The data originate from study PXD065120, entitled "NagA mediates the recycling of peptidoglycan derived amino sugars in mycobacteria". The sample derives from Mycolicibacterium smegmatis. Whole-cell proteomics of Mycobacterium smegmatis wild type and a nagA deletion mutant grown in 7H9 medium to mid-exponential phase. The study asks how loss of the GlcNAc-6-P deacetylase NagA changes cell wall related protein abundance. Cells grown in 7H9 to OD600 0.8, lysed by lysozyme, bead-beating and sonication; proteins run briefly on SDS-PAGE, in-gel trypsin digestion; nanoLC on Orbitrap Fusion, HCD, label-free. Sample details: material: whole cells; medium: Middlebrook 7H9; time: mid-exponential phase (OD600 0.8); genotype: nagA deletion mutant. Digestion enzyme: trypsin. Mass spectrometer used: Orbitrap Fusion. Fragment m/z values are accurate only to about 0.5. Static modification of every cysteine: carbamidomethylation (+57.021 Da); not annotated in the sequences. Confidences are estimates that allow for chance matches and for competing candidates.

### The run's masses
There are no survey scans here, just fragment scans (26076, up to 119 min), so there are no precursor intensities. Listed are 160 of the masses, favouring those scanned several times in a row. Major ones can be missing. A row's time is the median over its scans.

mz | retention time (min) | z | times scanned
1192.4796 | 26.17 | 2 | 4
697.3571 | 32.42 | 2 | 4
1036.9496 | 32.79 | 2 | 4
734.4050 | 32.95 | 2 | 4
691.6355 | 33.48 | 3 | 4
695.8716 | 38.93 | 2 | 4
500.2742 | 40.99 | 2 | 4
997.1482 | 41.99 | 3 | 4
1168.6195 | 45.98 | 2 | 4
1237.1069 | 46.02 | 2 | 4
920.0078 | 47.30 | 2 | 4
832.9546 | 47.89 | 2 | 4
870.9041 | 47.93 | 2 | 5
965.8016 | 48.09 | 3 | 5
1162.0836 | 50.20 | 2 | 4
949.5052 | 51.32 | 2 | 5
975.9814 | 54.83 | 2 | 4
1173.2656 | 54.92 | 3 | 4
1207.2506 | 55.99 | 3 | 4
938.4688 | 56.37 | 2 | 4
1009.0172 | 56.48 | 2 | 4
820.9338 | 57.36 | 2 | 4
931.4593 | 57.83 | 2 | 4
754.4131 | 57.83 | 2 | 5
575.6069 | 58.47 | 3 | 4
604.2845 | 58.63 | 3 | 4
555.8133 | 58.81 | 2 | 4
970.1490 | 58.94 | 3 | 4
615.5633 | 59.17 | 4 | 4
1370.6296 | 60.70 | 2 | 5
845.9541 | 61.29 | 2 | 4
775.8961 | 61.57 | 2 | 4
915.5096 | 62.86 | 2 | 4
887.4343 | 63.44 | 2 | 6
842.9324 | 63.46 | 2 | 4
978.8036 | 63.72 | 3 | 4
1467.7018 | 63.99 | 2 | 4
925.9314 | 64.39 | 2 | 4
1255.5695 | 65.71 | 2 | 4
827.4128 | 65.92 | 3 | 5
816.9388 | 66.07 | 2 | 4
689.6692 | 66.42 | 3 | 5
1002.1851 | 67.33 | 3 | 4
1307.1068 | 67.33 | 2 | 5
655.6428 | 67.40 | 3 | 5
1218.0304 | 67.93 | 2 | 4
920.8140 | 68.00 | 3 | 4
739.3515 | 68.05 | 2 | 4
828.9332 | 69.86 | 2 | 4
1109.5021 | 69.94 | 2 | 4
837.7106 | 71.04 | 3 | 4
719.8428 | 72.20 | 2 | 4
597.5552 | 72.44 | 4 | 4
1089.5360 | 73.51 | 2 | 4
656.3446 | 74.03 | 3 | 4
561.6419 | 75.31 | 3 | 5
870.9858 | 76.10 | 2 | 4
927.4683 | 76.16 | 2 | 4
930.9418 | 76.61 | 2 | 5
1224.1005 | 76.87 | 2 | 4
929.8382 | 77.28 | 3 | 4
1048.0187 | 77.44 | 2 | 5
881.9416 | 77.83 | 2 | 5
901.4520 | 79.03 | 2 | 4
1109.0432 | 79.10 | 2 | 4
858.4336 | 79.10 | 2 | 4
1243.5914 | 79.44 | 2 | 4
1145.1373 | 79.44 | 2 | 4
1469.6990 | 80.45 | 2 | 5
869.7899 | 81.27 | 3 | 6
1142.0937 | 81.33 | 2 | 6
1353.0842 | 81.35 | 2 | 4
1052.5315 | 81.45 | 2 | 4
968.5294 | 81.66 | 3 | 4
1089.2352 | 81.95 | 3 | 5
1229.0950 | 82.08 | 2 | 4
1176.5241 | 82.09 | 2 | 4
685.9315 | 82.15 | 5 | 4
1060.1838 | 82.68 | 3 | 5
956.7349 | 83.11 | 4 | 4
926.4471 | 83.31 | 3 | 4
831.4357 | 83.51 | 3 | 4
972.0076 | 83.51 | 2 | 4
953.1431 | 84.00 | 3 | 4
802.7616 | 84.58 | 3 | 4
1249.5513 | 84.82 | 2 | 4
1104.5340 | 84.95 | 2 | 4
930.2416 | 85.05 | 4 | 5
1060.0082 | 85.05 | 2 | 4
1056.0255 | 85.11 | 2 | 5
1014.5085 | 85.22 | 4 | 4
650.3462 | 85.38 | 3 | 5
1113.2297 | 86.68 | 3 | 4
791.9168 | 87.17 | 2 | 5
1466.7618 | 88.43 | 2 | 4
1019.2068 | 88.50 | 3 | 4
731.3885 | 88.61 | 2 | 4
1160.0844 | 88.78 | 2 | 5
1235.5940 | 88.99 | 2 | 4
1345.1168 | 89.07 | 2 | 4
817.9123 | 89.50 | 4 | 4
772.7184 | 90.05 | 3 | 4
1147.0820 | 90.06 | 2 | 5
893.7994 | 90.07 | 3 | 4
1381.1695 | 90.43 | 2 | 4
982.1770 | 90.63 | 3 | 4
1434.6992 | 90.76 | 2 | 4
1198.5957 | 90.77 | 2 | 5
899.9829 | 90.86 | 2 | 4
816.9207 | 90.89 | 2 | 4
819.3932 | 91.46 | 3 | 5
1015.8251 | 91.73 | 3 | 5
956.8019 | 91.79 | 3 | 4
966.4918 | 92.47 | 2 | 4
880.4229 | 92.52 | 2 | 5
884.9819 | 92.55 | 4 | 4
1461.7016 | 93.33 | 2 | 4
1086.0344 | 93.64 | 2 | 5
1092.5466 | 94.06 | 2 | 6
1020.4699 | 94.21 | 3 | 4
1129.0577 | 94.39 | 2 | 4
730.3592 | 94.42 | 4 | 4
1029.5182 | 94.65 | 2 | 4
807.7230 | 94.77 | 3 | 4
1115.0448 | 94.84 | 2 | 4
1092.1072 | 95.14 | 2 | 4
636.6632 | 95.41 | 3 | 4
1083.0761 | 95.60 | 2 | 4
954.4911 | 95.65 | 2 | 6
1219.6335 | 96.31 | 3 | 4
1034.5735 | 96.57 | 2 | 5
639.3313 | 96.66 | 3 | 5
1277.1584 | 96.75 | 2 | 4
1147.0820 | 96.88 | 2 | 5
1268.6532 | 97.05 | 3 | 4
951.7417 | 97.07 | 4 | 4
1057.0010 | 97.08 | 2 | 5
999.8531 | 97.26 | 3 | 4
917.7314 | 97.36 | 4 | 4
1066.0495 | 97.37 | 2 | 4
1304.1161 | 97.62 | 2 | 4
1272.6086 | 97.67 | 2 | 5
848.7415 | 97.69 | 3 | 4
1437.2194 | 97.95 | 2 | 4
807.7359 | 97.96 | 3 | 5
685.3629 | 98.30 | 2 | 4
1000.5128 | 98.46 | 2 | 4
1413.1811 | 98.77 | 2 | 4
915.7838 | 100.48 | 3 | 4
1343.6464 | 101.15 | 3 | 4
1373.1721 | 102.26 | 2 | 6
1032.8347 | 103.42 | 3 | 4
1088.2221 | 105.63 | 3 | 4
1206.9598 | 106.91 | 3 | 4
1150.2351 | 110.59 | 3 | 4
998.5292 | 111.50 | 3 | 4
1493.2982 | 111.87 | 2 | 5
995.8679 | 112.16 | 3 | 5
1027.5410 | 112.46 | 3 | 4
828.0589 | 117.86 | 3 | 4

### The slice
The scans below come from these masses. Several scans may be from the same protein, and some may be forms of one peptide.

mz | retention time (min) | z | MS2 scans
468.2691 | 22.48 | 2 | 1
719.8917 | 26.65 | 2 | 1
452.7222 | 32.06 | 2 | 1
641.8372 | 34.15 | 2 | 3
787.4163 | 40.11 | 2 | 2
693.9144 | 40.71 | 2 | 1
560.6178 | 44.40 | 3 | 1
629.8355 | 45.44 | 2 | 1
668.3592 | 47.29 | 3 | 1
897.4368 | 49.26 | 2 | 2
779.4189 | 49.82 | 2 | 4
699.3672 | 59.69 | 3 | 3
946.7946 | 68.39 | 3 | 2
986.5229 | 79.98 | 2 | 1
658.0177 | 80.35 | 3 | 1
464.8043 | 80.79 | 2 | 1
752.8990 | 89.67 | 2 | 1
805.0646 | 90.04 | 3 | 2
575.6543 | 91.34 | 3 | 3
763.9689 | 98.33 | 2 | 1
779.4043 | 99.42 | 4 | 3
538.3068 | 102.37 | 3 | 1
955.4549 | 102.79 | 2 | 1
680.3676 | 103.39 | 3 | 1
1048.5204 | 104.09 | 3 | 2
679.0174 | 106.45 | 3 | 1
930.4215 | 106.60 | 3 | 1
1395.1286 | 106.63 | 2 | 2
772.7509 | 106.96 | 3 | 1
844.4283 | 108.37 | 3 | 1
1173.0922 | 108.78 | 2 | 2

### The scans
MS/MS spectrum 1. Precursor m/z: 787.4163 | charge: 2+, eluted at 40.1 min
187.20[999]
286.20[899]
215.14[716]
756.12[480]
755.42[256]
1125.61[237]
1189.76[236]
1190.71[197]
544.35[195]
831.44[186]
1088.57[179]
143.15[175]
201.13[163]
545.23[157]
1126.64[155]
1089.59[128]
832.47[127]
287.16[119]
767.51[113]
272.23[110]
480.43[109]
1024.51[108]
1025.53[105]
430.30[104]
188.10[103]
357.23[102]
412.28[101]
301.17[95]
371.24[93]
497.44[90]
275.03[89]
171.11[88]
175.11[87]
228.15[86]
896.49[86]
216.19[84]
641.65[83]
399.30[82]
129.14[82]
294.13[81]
Fragment annotation:
294.13 y2
544.35 y4
831.44 y7
1088.57 y10
1189.76 y11
215.14 b2
286.20 b3
129.14 y1-H2O
187.20 a2
357.23 a4
832.47 y7 13C
1089.59 y10 13C
1190.71 y11 13C
Candidate: TIAVTGSIATDHLM(+15.99)K
Conf.: 0.99
Competing matches: n/a

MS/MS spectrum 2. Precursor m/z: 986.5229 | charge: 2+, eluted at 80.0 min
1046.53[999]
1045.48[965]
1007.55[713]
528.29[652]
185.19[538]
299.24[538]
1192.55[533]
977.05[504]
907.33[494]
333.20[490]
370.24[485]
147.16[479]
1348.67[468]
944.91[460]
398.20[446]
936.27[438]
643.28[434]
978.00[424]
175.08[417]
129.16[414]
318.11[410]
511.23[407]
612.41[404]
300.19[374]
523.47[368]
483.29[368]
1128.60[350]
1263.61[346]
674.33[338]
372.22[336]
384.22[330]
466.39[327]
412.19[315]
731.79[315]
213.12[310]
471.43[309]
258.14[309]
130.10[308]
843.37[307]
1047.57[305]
Fragment annotation:
147.16 y1
528.29 y5
643.28 y6
1348.67 y12
731.79 y13++
213.12 b2
398.20 b5
511.23 b6
185.19 a2
370.24 a5
483.29 a6
Candidate: VLGGAILGDQEYIDGPVQK
Conf.: 0.90
Competing matches: n/a

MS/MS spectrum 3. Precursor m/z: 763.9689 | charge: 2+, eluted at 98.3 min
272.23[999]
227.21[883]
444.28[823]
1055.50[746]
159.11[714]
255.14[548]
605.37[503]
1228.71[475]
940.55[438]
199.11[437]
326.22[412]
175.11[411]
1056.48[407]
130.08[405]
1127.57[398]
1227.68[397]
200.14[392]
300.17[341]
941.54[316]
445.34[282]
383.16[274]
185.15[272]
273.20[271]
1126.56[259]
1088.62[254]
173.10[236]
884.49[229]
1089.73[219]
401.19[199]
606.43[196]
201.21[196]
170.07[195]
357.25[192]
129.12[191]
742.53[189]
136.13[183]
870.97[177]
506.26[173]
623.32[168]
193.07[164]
Fragment annotation:
444.28 y4
742.53 y8
884.49 y10
1088.62 y12
227.21 b2
326.22 b3
129.12 y1-H2O
199.11 a2
445.34 y4 13C
1089.73 y12 13C
Candidate: LLVIGFAAGAGIPTVK
Conf.: 0.90
Competing matches: n/a

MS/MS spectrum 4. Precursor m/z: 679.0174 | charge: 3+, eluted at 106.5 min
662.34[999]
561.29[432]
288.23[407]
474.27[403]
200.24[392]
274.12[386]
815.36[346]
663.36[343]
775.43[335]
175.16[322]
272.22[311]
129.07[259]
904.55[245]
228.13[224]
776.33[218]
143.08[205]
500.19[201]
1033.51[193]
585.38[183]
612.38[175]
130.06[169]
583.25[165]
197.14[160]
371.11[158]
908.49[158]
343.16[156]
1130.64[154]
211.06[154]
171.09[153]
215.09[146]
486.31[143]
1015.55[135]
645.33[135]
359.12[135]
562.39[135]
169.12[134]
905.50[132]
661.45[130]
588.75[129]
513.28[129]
Fragment annotation:
175.16 y1
288.23 y2
474.27 y4
561.29 y5
662.34 y6
775.43 y7
904.55 y8
1033.51 y9
645.33 y6-NH3
1015.55 y9-H2O
171.09 b2-H2O
272.22 b3-H2O
500.19 b5-NH3
815.36 b8-NH3
562.39 y5 13C
663.36 y6 13C
776.33 y7 13C
905.50 y8 13C
Candidate: STTLNMIAGLEEITSGELR
Conf.: 0.90
Competing matches: n/a

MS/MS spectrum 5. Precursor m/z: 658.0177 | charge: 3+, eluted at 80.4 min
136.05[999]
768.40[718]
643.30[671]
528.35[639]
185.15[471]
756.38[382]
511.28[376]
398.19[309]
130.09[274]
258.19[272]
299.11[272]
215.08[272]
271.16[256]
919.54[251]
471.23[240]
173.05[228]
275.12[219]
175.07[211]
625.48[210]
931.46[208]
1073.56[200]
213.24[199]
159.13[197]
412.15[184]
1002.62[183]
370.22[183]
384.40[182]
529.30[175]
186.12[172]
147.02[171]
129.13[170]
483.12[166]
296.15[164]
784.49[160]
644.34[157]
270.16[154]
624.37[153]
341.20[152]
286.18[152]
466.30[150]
The same neutral mass as scan 2, at another charge and at about the same time. Recurring here: scan 2's b2, b5, b6, y1, y5 and y6.
Fragment annotation:
147.02 y1
275.12 y2
471.23 y4
528.35 y5
643.30 y6
756.38 y7
919.54 y8
213.24 b2
270.16 b3
398.19 b5
511.28 b6
624.37 b7
341.20 b8++
130.09 y1-NH3
258.19 y2-NH3
185.15 a2
370.22 a5
136.05 immonium Y
529.30 y5 13C
644.34 y6 13C
Candidate: VLGGAILGDQEYIDGPVQK
Conf.: 0.99
Competing matches: n/a

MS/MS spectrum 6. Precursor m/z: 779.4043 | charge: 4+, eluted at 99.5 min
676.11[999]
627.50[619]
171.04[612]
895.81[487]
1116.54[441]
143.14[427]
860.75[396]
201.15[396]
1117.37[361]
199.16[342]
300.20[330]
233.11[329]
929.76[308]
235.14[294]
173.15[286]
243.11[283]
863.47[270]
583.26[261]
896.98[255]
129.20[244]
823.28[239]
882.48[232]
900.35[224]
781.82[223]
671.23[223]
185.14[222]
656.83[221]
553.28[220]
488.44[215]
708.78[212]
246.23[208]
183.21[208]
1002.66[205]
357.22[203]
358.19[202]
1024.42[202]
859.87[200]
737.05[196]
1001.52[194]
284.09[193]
Fragment annotation:
246.23 y2
488.44 y4
1001.52 y9
1116.54 y10
627.50 y11++
676.11 y12++
859.87 y15++
895.81 y16++
863.47 y23+++
171.04 b2
300.20 b3
129.20 y1-H2O
357.22 y3-H2O
143.14 a2
1117.37 y10 13C
Candidate: VAELDNQLTDLLAPRDPHDADDIVLEVK
Conf.: 0.90
Competing matches: n/a

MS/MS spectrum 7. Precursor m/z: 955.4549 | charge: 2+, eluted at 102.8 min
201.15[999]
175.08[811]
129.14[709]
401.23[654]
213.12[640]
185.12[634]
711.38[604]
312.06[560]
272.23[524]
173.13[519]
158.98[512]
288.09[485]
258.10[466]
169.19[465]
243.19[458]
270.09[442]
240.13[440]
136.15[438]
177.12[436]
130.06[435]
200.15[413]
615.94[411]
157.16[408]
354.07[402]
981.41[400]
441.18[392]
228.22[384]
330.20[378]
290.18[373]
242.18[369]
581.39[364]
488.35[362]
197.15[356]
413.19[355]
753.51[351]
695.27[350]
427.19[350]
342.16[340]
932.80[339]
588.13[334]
Fragment annotation:
177.12 y2
290.18 y3
201.15 b2
330.20 b3
401.23 b4
173.13 a2
136.15 immonium Y
Candidate: LSEAYGAEAGTEIEQALSA
Conf.: 0.90
Competing matches: n/a

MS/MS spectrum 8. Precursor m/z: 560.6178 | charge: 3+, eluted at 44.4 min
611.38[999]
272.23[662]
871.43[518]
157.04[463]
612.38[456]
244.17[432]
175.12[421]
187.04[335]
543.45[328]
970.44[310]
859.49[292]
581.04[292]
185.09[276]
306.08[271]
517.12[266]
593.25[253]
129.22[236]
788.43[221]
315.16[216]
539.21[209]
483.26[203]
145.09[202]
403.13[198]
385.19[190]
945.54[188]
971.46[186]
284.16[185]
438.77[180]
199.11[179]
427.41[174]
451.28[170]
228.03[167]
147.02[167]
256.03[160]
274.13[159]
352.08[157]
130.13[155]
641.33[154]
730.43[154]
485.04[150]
Fragment annotation:
147.02 y1
284.16 y2
385.19 y3
611.38 y5
306.08 y5++
581.04 y10++
274.13 b3
871.43 b8
970.44 b9
593.25 y5-H2O
256.03 b3-H2O
403.13 b4-H2O
427.41 b8-H2O++
145.09 a2
612.38 y5 13C
971.46 b9 13C
Candidate: DGTFVHVDVVPETHK
Conf.: 0.99
Competing matches: n/a

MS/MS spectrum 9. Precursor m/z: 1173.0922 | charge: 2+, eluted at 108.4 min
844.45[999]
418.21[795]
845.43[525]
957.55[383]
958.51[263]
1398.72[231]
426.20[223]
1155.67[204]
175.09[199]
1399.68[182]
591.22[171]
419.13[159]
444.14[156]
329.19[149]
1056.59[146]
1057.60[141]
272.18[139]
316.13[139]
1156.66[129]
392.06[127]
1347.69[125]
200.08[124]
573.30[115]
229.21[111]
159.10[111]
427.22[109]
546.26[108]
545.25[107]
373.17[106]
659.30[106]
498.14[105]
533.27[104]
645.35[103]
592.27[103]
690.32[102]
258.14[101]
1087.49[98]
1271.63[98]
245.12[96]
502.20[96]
Fragment annotation:
175.09 y1
418.21 y3
533.27 y4
844.45 y7
957.55 y8
1056.59 y9
1155.67 y10
1398.72 y13
200.08 b3
329.19 b4
444.14 b5
591.22 b6
690.32 b7
426.20 b5-H2O
573.30 b6-H2O
1271.63 b14-H2O
159.10 immonium W
419.13 y3 13C
845.43 y7 13C
958.51 y8 13C
1156.66 y10 13C
1399.68 y13 13C
Candidate: AGAEDFVSGLGADVVLPLTDGWR
Conf.: 0.99
Competing matches: n/a

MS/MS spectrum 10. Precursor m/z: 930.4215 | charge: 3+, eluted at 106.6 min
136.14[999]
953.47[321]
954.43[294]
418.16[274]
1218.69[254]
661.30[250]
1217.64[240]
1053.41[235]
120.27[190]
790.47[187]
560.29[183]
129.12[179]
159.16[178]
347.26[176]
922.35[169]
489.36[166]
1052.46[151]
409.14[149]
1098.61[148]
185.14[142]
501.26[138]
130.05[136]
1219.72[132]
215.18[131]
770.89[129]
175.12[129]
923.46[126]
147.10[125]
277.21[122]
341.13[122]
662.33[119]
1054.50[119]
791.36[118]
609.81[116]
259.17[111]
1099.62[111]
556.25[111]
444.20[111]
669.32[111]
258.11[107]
Fragment annotation:
147.10 y1
347.26 y3
418.16 y4
489.36 y5
560.29 y6
661.30 y7
790.47 y8
953.47 y9
1052.46 y10
922.35 b9
1053.41 b10
129.12 y1-H2O
258.11 y2-H2O
259.17 y2-NH3
136.14 immonium Y
662.33 y7 13C
791.36 y8 13C
923.46 b9 13C
1054.50 b10 13C
Candidate: SGFEETAEAMYLTSGYVYETAAAAEK
Conf.: 0.90
Competing matches: n/a

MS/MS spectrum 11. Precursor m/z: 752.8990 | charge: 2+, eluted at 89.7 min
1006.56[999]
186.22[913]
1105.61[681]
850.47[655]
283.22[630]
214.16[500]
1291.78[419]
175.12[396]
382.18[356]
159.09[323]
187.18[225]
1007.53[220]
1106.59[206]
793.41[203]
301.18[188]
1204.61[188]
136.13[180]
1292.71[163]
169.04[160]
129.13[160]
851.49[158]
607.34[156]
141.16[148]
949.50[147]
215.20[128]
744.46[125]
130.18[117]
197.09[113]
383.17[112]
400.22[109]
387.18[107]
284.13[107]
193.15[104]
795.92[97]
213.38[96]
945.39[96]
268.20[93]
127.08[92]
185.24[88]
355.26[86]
Fragment annotation:
175.12 y1
607.34 y5
793.41 y6
850.47 y7
949.50 y8
1006.56 y9
1105.61 y10
1204.61 y11
1291.78 y12
214.16 b2
301.18 b3
400.22 b4
197.09 b2-NH3
283.22 b3-H2O
382.18 b4-H2O
186.22 a2
159.09 immonium W
851.49 y7 13C
1007.53 y9 13C
1106.59 y10 13C
1292.71 y12 13C
Candidate: NVSVVGVGWGEFVR
Conf.: 0.99
Competing matches: n/a

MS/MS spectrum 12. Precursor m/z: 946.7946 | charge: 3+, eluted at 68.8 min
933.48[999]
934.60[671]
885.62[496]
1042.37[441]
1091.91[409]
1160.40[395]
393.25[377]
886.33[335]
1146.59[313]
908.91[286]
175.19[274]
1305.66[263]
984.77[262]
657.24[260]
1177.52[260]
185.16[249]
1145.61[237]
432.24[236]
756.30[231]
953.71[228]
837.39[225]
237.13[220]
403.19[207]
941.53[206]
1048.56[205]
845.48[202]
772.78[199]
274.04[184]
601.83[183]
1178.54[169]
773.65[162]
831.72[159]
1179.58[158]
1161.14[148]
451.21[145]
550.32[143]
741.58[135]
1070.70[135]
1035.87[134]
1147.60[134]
Against scan 8, this peptide measures about 1158.53 Da heavier. The peaks in common include that scan's b3. Moved by the same mass, divided by the ion's charge: that scan's y1 to 1305.66 (y12 here), y5++ to 885.62 (y16++ here), y10++ to 1160.40 (y21++ here).
Fragment annotation:
175.19 y1
393.25 y3
933.48 y9
1048.56 y10
1177.52 y11
1305.66 y12
772.78 y14++
837.39 y15++
885.62 y16++
984.77 y18++
1042.37 y19++
1091.91 y20++
1160.40 y21++
274.04 b3
657.24 b6
756.30 b7
831.72 b15++
953.71 b17++
403.19 b4-H2O
934.60 y9 13C
1178.54 y11 13C
Candidate: DGTFVHVDVVPETHKEDPTGIGDAFR
Conf.: 0.99
Competing matches: n/a

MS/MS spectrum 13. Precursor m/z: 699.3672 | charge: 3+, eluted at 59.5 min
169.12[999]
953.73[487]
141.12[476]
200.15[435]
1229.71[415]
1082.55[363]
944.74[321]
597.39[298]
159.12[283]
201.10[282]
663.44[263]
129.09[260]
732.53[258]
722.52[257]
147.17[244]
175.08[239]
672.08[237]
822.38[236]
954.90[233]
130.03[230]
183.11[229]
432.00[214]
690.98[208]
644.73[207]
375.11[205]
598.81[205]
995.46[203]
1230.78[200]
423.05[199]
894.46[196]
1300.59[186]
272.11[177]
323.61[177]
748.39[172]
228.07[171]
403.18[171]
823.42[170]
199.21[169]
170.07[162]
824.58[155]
Fragment annotation:
147.17 y1
175.08 y3++
822.38 y7
432.00 y12+++
272.11 b5++
129.09 y1-H2O
199.21 b2-NH3
403.18 y4-NH3 or y11+++
Candidate: KSVLDLM(+15.99)SPEGTFVRAAMK
Conf.: 0.55
Competing matches: n/a

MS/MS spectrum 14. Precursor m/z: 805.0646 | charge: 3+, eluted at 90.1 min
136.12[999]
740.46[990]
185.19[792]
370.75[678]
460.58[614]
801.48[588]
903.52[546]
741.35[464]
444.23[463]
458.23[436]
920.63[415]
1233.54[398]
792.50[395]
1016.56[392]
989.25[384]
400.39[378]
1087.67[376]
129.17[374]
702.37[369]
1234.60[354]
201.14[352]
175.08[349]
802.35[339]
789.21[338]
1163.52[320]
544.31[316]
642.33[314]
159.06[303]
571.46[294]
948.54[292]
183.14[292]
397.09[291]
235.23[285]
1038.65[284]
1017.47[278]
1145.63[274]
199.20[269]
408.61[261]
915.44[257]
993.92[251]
Fragment annotation:
175.08 y1
740.46 y6
370.75 y6++
903.52 y7
1016.56 y8
1087.67 y9
544.31 y9++
702.37 b6
801.48 b7
948.54 b8
1163.52 b10
1145.63 b10-H2O
571.46 b5 or y14+++
136.12 immonium Y
741.35 y6 13C
802.35 b7 13C
1017.47 y8 13C
Candidate: DRDIAMVFQSYALYPHMTVR
Conf.: 0.98
Competing matches: n/a

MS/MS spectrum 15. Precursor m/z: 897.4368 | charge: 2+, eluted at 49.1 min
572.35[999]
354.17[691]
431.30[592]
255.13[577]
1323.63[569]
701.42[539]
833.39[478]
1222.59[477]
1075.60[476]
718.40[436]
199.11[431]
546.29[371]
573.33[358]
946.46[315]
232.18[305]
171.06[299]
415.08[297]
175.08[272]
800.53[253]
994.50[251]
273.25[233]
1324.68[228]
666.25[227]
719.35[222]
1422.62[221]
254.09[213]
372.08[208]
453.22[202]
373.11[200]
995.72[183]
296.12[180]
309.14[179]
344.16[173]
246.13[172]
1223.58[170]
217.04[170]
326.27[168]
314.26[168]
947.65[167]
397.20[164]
Fragment annotation:
175.08 y1
246.13 y2
431.30 y4
546.29 y5
718.40 y7
833.39 y8
946.46 y9
1075.60 y10
1222.59 y11
1323.63 y12
1422.62 y13
273.25 b4
372.08 b5
572.35 b7
719.35 b8
255.13 b4-H2O
354.17 b5-H2O
453.22 b6-H2O
701.42 b8-H2O
344.16 a5
573.33 b7 13C
947.65 y9 13C
1223.58 y11 13C
1324.68 y12 13C
Candidate: GGGTVVTFELDGDDGKAR
Conf.: 0.99
Competing matches: n/a

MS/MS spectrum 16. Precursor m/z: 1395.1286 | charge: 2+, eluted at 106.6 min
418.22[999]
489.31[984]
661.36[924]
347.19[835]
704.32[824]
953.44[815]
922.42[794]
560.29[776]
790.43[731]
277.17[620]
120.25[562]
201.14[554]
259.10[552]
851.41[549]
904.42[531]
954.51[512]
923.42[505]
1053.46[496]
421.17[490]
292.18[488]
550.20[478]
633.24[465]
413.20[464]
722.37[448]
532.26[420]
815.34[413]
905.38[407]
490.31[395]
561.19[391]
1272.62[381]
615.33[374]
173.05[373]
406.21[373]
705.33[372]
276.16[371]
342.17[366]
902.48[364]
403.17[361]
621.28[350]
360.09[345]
Same neutral mass as scan 10, in a different charge state and at about the same time. The peaks in common include scan 10's b10, y3, y4, y5, y6, y7, y8 and y9.
Fragment annotation:
276.16 y2
347.19 y3
418.22 y4
489.31 y5
560.29 y6
661.36 y7
790.43 y8
953.44 y9
1272.62 y12
292.18 b3
421.17 b4
550.20 b5
722.37 b7
851.41 b8
922.42 b9
1053.46 b10
403.17 b4-H2O
532.26 b5-H2O
633.24 b6-H2O
704.32 b7-H2O
904.42 b9-H2O
120.25 immonium F
490.31 y5 13C
705.33 b7-H2O 13C
923.42 b9 13C
954.51 y9 13C
Candidate: SGFEETAEAMYLTSGYVYETAAAAEK
Conf.: 0.99
Competing matches: n/a

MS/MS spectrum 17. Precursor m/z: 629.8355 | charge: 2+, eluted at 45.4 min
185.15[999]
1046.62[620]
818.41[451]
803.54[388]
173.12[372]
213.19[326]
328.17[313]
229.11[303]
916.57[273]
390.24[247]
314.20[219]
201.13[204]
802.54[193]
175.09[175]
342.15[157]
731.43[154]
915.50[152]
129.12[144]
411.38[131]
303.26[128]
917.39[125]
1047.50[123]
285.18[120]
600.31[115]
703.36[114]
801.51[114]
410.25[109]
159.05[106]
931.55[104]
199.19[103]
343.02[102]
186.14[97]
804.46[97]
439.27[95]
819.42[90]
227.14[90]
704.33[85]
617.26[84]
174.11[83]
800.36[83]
Fragment annotation:
390.24 y4
617.26 y6
731.43 y7
818.41 y8
931.55 y9
1046.62 y10
213.19 b2
328.17 b3
129.12 y1-H2O
201.13 y2-NH3
600.31 y6-NH3
185.15 a2
819.42 y8 13C
1047.50 y10 13C
Candidate: VIDISNNLGDAK
Conf.: 0.99
Competing matches: n/a

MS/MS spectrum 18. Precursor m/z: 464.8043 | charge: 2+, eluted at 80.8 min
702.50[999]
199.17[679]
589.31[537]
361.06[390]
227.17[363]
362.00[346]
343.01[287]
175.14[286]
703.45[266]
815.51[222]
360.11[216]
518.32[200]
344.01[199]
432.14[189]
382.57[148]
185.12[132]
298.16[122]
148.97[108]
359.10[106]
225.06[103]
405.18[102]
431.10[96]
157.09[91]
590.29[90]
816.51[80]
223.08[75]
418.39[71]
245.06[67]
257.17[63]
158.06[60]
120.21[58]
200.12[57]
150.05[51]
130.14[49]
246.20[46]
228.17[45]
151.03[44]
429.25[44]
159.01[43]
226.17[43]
Fragment annotation:
175.14 y1
405.18 y3
518.32 y4
589.31 y5
702.50 y6
815.51 y7
227.17 b2
157.09 y1-H2O
257.17 y2-NH3
199.17 a2
590.29 y5 13C
703.45 y6 13C
816.51 y7 13C
Candidate: ILLALMVR
Conf.: 0.99
Competing matches: n/a

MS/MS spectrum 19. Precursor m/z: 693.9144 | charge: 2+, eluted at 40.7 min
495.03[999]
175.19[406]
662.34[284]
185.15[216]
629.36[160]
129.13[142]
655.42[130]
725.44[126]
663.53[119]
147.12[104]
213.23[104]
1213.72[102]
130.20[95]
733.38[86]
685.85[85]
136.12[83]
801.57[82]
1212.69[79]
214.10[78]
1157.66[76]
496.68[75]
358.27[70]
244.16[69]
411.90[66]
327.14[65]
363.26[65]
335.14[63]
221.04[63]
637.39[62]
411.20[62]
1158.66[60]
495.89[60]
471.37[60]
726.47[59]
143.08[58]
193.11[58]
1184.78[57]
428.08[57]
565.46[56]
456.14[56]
Fragment annotation:
175.19 y1
565.46 y5
662.34 y6
495.03 y9++
637.39 y12++
213.23 b2
456.14 b5
725.44 b7
363.26 b7++
411.90 b8++
1212.69 b12
801.57 y7-NH3
1157.66 y11-NH3
185.15 a2
428.08 a5
1184.78 a12
685.85 precursor-NH3++
663.53 y6 13C
726.47 b7 13C
1158.66 y11-NH3 13C
Candidate: LVADGLRPPPPVR
Conf.: 0.99
Competing matches: n/a

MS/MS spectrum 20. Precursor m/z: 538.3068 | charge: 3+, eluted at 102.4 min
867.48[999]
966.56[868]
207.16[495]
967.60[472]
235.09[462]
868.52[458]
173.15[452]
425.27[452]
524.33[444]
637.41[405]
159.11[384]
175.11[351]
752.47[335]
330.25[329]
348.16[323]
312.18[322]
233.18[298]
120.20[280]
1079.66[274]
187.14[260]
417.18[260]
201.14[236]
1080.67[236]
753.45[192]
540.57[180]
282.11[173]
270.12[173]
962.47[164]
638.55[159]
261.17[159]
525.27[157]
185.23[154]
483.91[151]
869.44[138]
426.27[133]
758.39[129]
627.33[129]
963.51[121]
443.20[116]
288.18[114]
Fragment annotation:
175.11 y1
312.18 y2
425.27 y3
524.33 y4
637.41 y5
752.47 y6
867.48 y7
966.56 y8
483.91 y8++
1079.66 y9
540.57 y9++
187.14 b2
282.11 b3-H2O
159.11 a2
120.20 immonium F
426.27 y3 13C
525.27 y4 13C
638.55 y5 13C
753.45 y6 13C
868.52 y7 13C
967.60 y8 13C
1080.67 y9 13C
Candidate: VSLSFLVDDLVIHR
Conf.: 0.99
Competing matches: n/a

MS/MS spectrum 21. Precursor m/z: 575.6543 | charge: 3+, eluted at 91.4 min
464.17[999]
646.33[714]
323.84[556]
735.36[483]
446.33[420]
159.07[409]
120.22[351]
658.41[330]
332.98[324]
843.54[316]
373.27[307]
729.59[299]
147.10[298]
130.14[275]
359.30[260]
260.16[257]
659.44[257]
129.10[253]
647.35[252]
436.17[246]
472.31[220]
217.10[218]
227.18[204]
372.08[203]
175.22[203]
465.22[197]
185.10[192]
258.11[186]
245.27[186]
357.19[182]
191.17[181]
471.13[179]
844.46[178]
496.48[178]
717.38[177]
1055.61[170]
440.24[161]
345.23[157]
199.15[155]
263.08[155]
Fragment annotation:
147.10 y1
260.16 y2
373.27 y3
472.31 y4
658.41 y5
729.59 y6
843.54 y7
464.17 b5
332.98 b7++
735.36 b8
129.10 y1-H2O
130.14 y1-NH3
646.33 b7-H2O
717.38 b8-H2O
359.30 b8-H2O++
436.17 a5
159.07 immonium W
465.22 b5 13C
647.35 b7-H2O 13C
844.46 y7 13C
Candidate: HTGPAISAFNAWVLLK
Conf.: 0.99
Competing matches: n/a

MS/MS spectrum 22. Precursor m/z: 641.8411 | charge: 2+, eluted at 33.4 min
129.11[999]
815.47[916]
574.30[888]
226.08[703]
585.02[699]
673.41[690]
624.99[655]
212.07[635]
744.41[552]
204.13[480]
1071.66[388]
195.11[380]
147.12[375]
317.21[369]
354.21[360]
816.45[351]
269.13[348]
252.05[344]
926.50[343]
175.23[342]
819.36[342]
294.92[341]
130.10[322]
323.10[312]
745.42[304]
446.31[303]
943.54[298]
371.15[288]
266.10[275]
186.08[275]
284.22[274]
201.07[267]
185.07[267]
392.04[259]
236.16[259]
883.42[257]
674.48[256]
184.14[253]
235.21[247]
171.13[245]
Fragment annotation:
147.12 y1
204.13 y2
317.21 y3
446.31 y4
574.30 y6
673.41 y7
744.41 y8
815.47 y9
943.54 y10
1071.66 y12
585.02 y13++
212.07 b2
269.13 b3
129.11 y1-H2O
186.08 y2-H2O
195.11 b2-NH3
252.05 b3-NH3
323.10 b4-NH3
184.14 a2
674.48 y7 13C
745.42 y8 13C
816.45 y9 13C
Candidate: NPGAQAAVGAELGK
Conf.: 0.99
Competing matches: n/a

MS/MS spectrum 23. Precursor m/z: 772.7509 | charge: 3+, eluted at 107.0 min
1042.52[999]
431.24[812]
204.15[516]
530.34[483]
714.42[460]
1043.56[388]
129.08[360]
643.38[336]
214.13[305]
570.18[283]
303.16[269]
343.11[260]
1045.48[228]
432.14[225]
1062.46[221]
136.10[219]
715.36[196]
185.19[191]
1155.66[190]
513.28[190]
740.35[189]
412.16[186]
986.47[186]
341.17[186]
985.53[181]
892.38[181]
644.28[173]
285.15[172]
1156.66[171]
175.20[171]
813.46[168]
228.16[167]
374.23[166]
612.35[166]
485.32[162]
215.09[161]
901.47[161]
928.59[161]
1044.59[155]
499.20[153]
Fragment annotation:
204.15 y2
303.16 y3
374.23 y4
431.24 y5
530.34 y6
643.38 y7
714.42 y8
813.46 y9
928.59 y10
985.53 y11
1042.52 y12
1155.66 y13
214.13 b3
285.15 b4
892.38 b10
1062.46 b12
129.08 y1-H2O
513.28 y6-NH3
570.18 b7-NH3
1045.48 b12-NH3
136.10 immonium Y
432.14 y5 13C
644.28 y7 13C
715.36 y8 13C
1043.56 y12 13C
1156.66 y13 13C
Candidate: GGVAGNMAYAIGVLGGDVALVGAVGK
Conf.: 0.99
Competing matches: n/a

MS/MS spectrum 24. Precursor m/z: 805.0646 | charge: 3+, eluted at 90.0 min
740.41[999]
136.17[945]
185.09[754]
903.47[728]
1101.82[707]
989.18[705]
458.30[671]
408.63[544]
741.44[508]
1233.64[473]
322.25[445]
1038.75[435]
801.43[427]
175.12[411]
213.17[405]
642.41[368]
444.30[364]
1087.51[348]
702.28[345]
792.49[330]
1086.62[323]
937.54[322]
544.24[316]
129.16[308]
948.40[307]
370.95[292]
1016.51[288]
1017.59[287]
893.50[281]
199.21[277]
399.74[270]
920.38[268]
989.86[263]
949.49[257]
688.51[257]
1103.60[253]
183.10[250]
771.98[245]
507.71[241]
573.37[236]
Same precursor as scan 14 and at about the same time. The peaks in common include scan 14's b8, y1, y6, y6++, y7, y8, y9 and y9++.
Fragment annotation:
175.12 y1
322.25 y5++
740.41 y6
370.95 y6++
903.47 y7
1016.51 y8
1087.51 y9
544.24 y9++
702.28 b6
801.43 b7
948.40 b8
573.37 b10-H2O++
920.38 a8
136.17 immonium Y
741.44 y6 13C
Candidate: DRDIAMVFQSYALYPHMTVR
Conf.: 0.98
Competing matches: n/a

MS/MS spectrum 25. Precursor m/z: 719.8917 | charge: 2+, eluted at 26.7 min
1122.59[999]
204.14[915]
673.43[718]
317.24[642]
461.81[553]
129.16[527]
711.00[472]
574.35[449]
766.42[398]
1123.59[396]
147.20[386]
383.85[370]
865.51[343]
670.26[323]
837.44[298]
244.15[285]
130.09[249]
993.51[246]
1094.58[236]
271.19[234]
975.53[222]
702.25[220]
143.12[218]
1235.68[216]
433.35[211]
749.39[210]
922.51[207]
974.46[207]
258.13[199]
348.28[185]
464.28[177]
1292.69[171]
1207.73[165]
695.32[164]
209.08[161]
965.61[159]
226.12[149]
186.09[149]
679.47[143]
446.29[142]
Relative to scan 22, the neutral mass is about 156.10 Da heavier. Shared peaks include scan 22's y1, y2, y3, y4, y6 and y7.
Fragment annotation:
147.20 y1
204.14 y2
317.24 y3
446.29 y4
574.35 y6
673.43 y7
271.19 b2
695.32 b7
348.28 b7++
766.42 b8
383.85 b8++
865.51 b9
433.35 b9++
922.51 b10
461.81 b10++
993.51 b11
1122.59 b12
1235.68 b13
1292.69 b14
186.09 y2-H2O
749.39 b8-NH3
975.53 b11-H2O
129.16 a1
1094.58 a12
1207.73 a13
711.00 precursor-H2O++
1123.59 b12 13C
Candidate: RNPGAQAAVGAELGK
Conf.: 0.99
Competing matches: n/a

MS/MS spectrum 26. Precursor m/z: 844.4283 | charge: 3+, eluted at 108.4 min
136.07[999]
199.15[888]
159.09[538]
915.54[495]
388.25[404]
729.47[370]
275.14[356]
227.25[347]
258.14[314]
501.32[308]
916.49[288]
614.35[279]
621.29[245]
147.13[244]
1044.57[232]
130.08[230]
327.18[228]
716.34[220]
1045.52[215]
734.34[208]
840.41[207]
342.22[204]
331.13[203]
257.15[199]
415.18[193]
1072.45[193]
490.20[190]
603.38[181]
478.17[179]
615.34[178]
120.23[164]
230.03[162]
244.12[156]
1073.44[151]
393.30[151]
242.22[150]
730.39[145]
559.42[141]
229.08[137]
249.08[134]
Fragment annotation:
147.13 y1
275.14 y2
388.25 y3
501.32 y4
614.35 y5
729.47 y6
915.54 y7
1044.57 y8
227.25 b2
342.22 b3
734.34 b7
1072.45 b18++
130.08 y1-NH3
257.15 y2-H2O
258.14 y2-NH3
716.34 b7-H2O
199.15 a2
120.23 immonium F
136.07 immonium Y
159.09 immonium W
730.39 y6 13C
916.49 y7 13C
Candidate: LIDGATYLFTNDYEWDLLLQK
Conf.: 0.99
Competing matches: n/a

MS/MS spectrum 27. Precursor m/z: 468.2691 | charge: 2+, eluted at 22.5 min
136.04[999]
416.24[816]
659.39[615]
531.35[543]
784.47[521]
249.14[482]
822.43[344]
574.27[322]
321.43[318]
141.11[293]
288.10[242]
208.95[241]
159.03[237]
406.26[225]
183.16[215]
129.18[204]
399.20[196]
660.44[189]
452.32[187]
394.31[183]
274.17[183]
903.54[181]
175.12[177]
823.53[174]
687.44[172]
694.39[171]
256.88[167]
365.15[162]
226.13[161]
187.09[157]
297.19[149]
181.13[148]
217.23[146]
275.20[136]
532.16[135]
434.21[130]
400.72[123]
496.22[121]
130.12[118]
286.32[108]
Fragment annotation:
416.24 y3
531.35 y4
659.39 y5
822.43 y6
129.18 y1-H2O
399.20 y3-NH3
249.14 a2
136.04 immonium Y
532.16 y4 13C
660.44 y5 13C
823.53 y6 13C
Candidate: LYQDLRK
Conf.: 0.85
Competing matches: n/a

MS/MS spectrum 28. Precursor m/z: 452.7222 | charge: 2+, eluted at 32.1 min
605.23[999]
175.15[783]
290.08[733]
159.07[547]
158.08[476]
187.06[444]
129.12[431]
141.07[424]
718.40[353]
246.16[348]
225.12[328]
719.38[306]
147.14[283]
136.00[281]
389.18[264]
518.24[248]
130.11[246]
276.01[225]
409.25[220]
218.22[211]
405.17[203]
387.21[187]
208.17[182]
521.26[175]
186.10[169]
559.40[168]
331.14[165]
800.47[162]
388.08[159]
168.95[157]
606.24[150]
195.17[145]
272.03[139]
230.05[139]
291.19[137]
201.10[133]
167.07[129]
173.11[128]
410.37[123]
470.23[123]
Fragment annotation:
175.15 y1
290.08 y2
405.17 y3
518.24 y4
605.23 y5
718.40 y6
187.06 b2
387.21 b4
158.08 y1-NH3
159.07 a2
606.24 y5 13C
Candidate: GELSLDDR
Conf.: 0.99
Competing matches: n/a

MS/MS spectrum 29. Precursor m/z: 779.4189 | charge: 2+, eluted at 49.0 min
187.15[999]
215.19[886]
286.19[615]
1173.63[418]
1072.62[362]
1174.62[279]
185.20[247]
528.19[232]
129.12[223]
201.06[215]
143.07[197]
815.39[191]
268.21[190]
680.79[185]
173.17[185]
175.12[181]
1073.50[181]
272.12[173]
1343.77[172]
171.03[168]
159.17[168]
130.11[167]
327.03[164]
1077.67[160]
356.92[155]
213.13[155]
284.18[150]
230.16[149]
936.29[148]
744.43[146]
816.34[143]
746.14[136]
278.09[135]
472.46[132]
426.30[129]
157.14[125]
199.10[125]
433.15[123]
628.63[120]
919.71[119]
Compared with scan 1, the neutral mass is about 15.99 Da lighter. Shared peaks include scan 1's b2 and b3. Moved by the same mass: scan 1's y2 to 278.09, y4 to 528.19, y7 to 815.39, y10 to 1072.62, y11 to 1173.63.
Fragment annotation:
278.09 y2
528.19 y4
744.43 y6
815.39 y7
1072.62 y10
1173.63 y11
1343.77 y13
215.19 b2
286.19 b3
129.12 y1-H2O
268.21 b3-H2O
187.15 a2
1073.50 y10 13C
1174.62 y11 13C
Candidate: TIAVTGSIATDHLMK
Conf.: 0.99
Competing matches: n/a

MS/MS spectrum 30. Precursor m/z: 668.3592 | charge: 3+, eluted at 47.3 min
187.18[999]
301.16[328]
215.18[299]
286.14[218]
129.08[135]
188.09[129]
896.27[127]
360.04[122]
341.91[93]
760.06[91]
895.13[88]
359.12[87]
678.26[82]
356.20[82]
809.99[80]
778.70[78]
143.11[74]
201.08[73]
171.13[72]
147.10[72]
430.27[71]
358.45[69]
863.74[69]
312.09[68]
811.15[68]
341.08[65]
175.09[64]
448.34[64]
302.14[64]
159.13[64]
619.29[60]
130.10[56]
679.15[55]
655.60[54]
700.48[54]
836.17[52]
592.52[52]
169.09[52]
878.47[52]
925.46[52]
Fragment annotation:
147.10 y1
301.16 y3
448.34 y4
809.99 y15++
895.13 y17++
215.18 b2
286.14 b3
778.70 b15++
129.08 y1-H2O
430.27 y4-H2O
678.26 y12-H2O++
187.18 a2
Candidate: TIAVTGSIATDHLM(+15.99)KFPGK
Conf.: 0.90
Competing matches: n/a

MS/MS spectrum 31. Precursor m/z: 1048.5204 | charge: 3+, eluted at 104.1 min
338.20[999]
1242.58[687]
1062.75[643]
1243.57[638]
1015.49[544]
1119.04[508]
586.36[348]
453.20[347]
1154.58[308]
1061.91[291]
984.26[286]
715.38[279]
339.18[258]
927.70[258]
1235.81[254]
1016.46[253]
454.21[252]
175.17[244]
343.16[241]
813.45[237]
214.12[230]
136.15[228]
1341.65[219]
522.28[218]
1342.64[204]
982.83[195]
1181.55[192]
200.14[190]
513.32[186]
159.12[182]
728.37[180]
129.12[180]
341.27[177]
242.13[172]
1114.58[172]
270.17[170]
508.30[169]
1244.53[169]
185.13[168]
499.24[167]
Fragment annotation:
175.17 y1
338.20 y2
453.20 y3
715.38 y5
1015.49 y8
508.30 y8++
1114.58 y9
1242.58 y11
1341.65 y12
728.37 y13++
927.70 y18++
984.26 y19++
1061.91 y21++
1119.04 y22++
1154.58 y23++
1235.81 y24++
214.12 b3
136.15 immonium Y
1016.46 y8 13C
1243.57 y11 13C
1342.64 y12 13C
Candidate: GGVAGNM(+15.99)AYAIGVLGGDVALVGAVGKDFDDYR
Conf.: 0.99
Competing matches: n/a

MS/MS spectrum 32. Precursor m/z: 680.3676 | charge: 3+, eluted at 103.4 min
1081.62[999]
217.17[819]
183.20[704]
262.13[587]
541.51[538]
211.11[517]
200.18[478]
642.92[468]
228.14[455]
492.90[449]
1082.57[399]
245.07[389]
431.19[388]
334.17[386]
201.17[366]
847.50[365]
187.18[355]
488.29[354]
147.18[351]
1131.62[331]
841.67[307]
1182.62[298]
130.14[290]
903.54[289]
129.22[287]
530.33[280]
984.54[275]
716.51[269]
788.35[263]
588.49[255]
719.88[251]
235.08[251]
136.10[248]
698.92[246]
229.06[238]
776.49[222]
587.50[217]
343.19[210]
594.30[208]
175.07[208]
Fragment annotation:
147.18 y1
262.13 y2
488.29 y4
716.51 y6
847.50 y7
984.54 y8
492.90 y8++
1081.62 y9
541.51 y9++
1182.62 y10
698.92 y12++
841.67 y15++
642.92 y17+++
211.11 b2
776.49 b14++
130.14 y1-NH3
183.20 a2
245.07 y2-NH3 or y4++
1082.57 y9 13C
Candidate: LPFGEVTLTPHMLDLLDK
Conf.: 0.99
Competing matches: n/a

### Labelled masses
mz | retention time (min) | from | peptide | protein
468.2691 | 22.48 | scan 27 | LYQDLRK | -
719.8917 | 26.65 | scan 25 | RNPGAQAAVGAELGK | Oxidoreductase, zinc-binding dehydrogenase family protein (A0QNM5)
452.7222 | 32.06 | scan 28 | GELSLDDR | Beta-lactamase (A0QVQ7)
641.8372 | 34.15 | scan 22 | NPGAQAAVGAELGK | Oxidoreductase, zinc-binding dehydrogenase family protein (A0QNM5)
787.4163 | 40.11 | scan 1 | TIAVTGSIATDHLM(+15.99)K | Adenosine kinase (A0R059)
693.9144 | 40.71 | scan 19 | LVADGLRPPPPVR | Oxidoreductase, zinc-binding dehydrogenase family protein (A0QNM5)
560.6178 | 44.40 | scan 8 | DGTFVHVDVVPETHK | Adenosine kinase (A0R059)
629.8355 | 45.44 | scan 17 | VIDISNNLGDAK | metZ
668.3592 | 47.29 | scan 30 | TIAVTGSIATDHLM(+15.99)KFPGK | Adenosine kinase (A0R059)
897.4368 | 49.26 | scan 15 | GGGTVVTFELDGDDGKAR | metZ
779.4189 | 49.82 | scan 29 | TIAVTGSIATDHLMK | Adenosine kinase (A0R059)
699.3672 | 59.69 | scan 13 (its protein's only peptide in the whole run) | KSVLDLM(+15.99)SPEGTFVRAAMK (uncertain) | Uncharacterized protein (A0R2F8), if the peptide is right (rests on one peptide)
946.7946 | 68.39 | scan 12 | DGTFVHVDVVPETHKEDPTGIGDAFR | Adenosine kinase (A0R059)
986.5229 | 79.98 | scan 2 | VLGGAILGDQEYIDGPVQK | metZ
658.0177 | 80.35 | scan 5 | VLGGAILGDQEYIDGPVQK | metZ
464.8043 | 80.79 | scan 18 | ILLALMVR | Beta-lactamase (A0QVQ7)
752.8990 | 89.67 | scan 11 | NVSVVGVGWGEFVR | Oxidoreductase, zinc-binding dehydrogenase family protein (A0QNM5)
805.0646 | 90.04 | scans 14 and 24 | DRDIAMVFQSYALYPHMTVR | sugC
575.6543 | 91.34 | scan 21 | HTGPAISAFNAWVLLK | metZ
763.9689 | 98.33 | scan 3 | LLVIGFAAGAGIPTVK | Oxidoreductase, zinc-binding dehydrogenase family protein (A0QNM5)
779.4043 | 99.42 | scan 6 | VAELDNQLTDLLAPRDPHDADDIVLEVK | prfA
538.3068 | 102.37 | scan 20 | VSLSFLVDDLVIHR | Adenosine kinase (A0R059)
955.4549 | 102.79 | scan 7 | LSEAYGAEAGTEIEQALSA | Adenosine kinase (A0R059)
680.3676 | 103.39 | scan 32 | LPFGEVTLTPHMLDLLDK | sugC
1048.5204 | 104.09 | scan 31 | GGVAGNM(+15.99)AYAIGVLGGDVALVGAVGKDFDDYR | Adenosine kinase (A0R059)
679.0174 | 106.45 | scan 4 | STTLNMIAGLEEITSGELR | sugC
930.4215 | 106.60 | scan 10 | SGFEETAEAMYLTSGYVYETAAAAEK | metZ
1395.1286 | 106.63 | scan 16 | SGFEETAEAMYLTSGYVYETAAAAEK | metZ
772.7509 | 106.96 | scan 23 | GGVAGNMAYAIGVLGGDVALVGAVGK | Adenosine kinase (A0R059)
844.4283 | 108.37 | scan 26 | LIDGATYLFTNDYEWDLLLQK | Adenosine kinase (A0R059)
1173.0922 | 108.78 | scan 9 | AGAEDFVSGLGADVVLPLTDGWR | Oxidoreductase, zinc-binding dehydrogenase family protein (A0QNM5)

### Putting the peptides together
- Scans 1, 7, 8, 12, 20, 23, 26, 29, 30 and 31: 9 peptides of Adenosine kinase (MSMEG_4270, A0R059). These scans cover residues 2-20, 33-78, 185-205, 235-260 and 307-325 of its 325 residues.
- Scans 2, 5, 10, 15, 16, 17 and 21: 5 peptides of O-succinylhomoserine sulfhydrylase (metZ, I7FEA6). These scans cover residues 32-57, 228-246, 250-265, 317-334 and 344-355 of its 405 residues.
- Scans 3, 9, 11, 19, 22 and 25: 6 peptides of Oxidoreductase, zinc-binding dehydrogenase family protein (MSMEG_0097, A0QNM5). These scans cover residues 172-194, 231-246 and 254-295 of its 321 residues.
- Scans 4, 14, 24 and 32: 3 peptides of Trehalose import ATP-binding protein SugC (sugC, I7FJ82). These scans cover residues 48-66, 79-98 and 258-275 of its 406 residues.
- Scans 18 and 28: 2 peptides of Beta-lactamase (MSMEG_2658, A0QVQ7). These scans cover residues 89-96 and 257-264 of its 293 residues.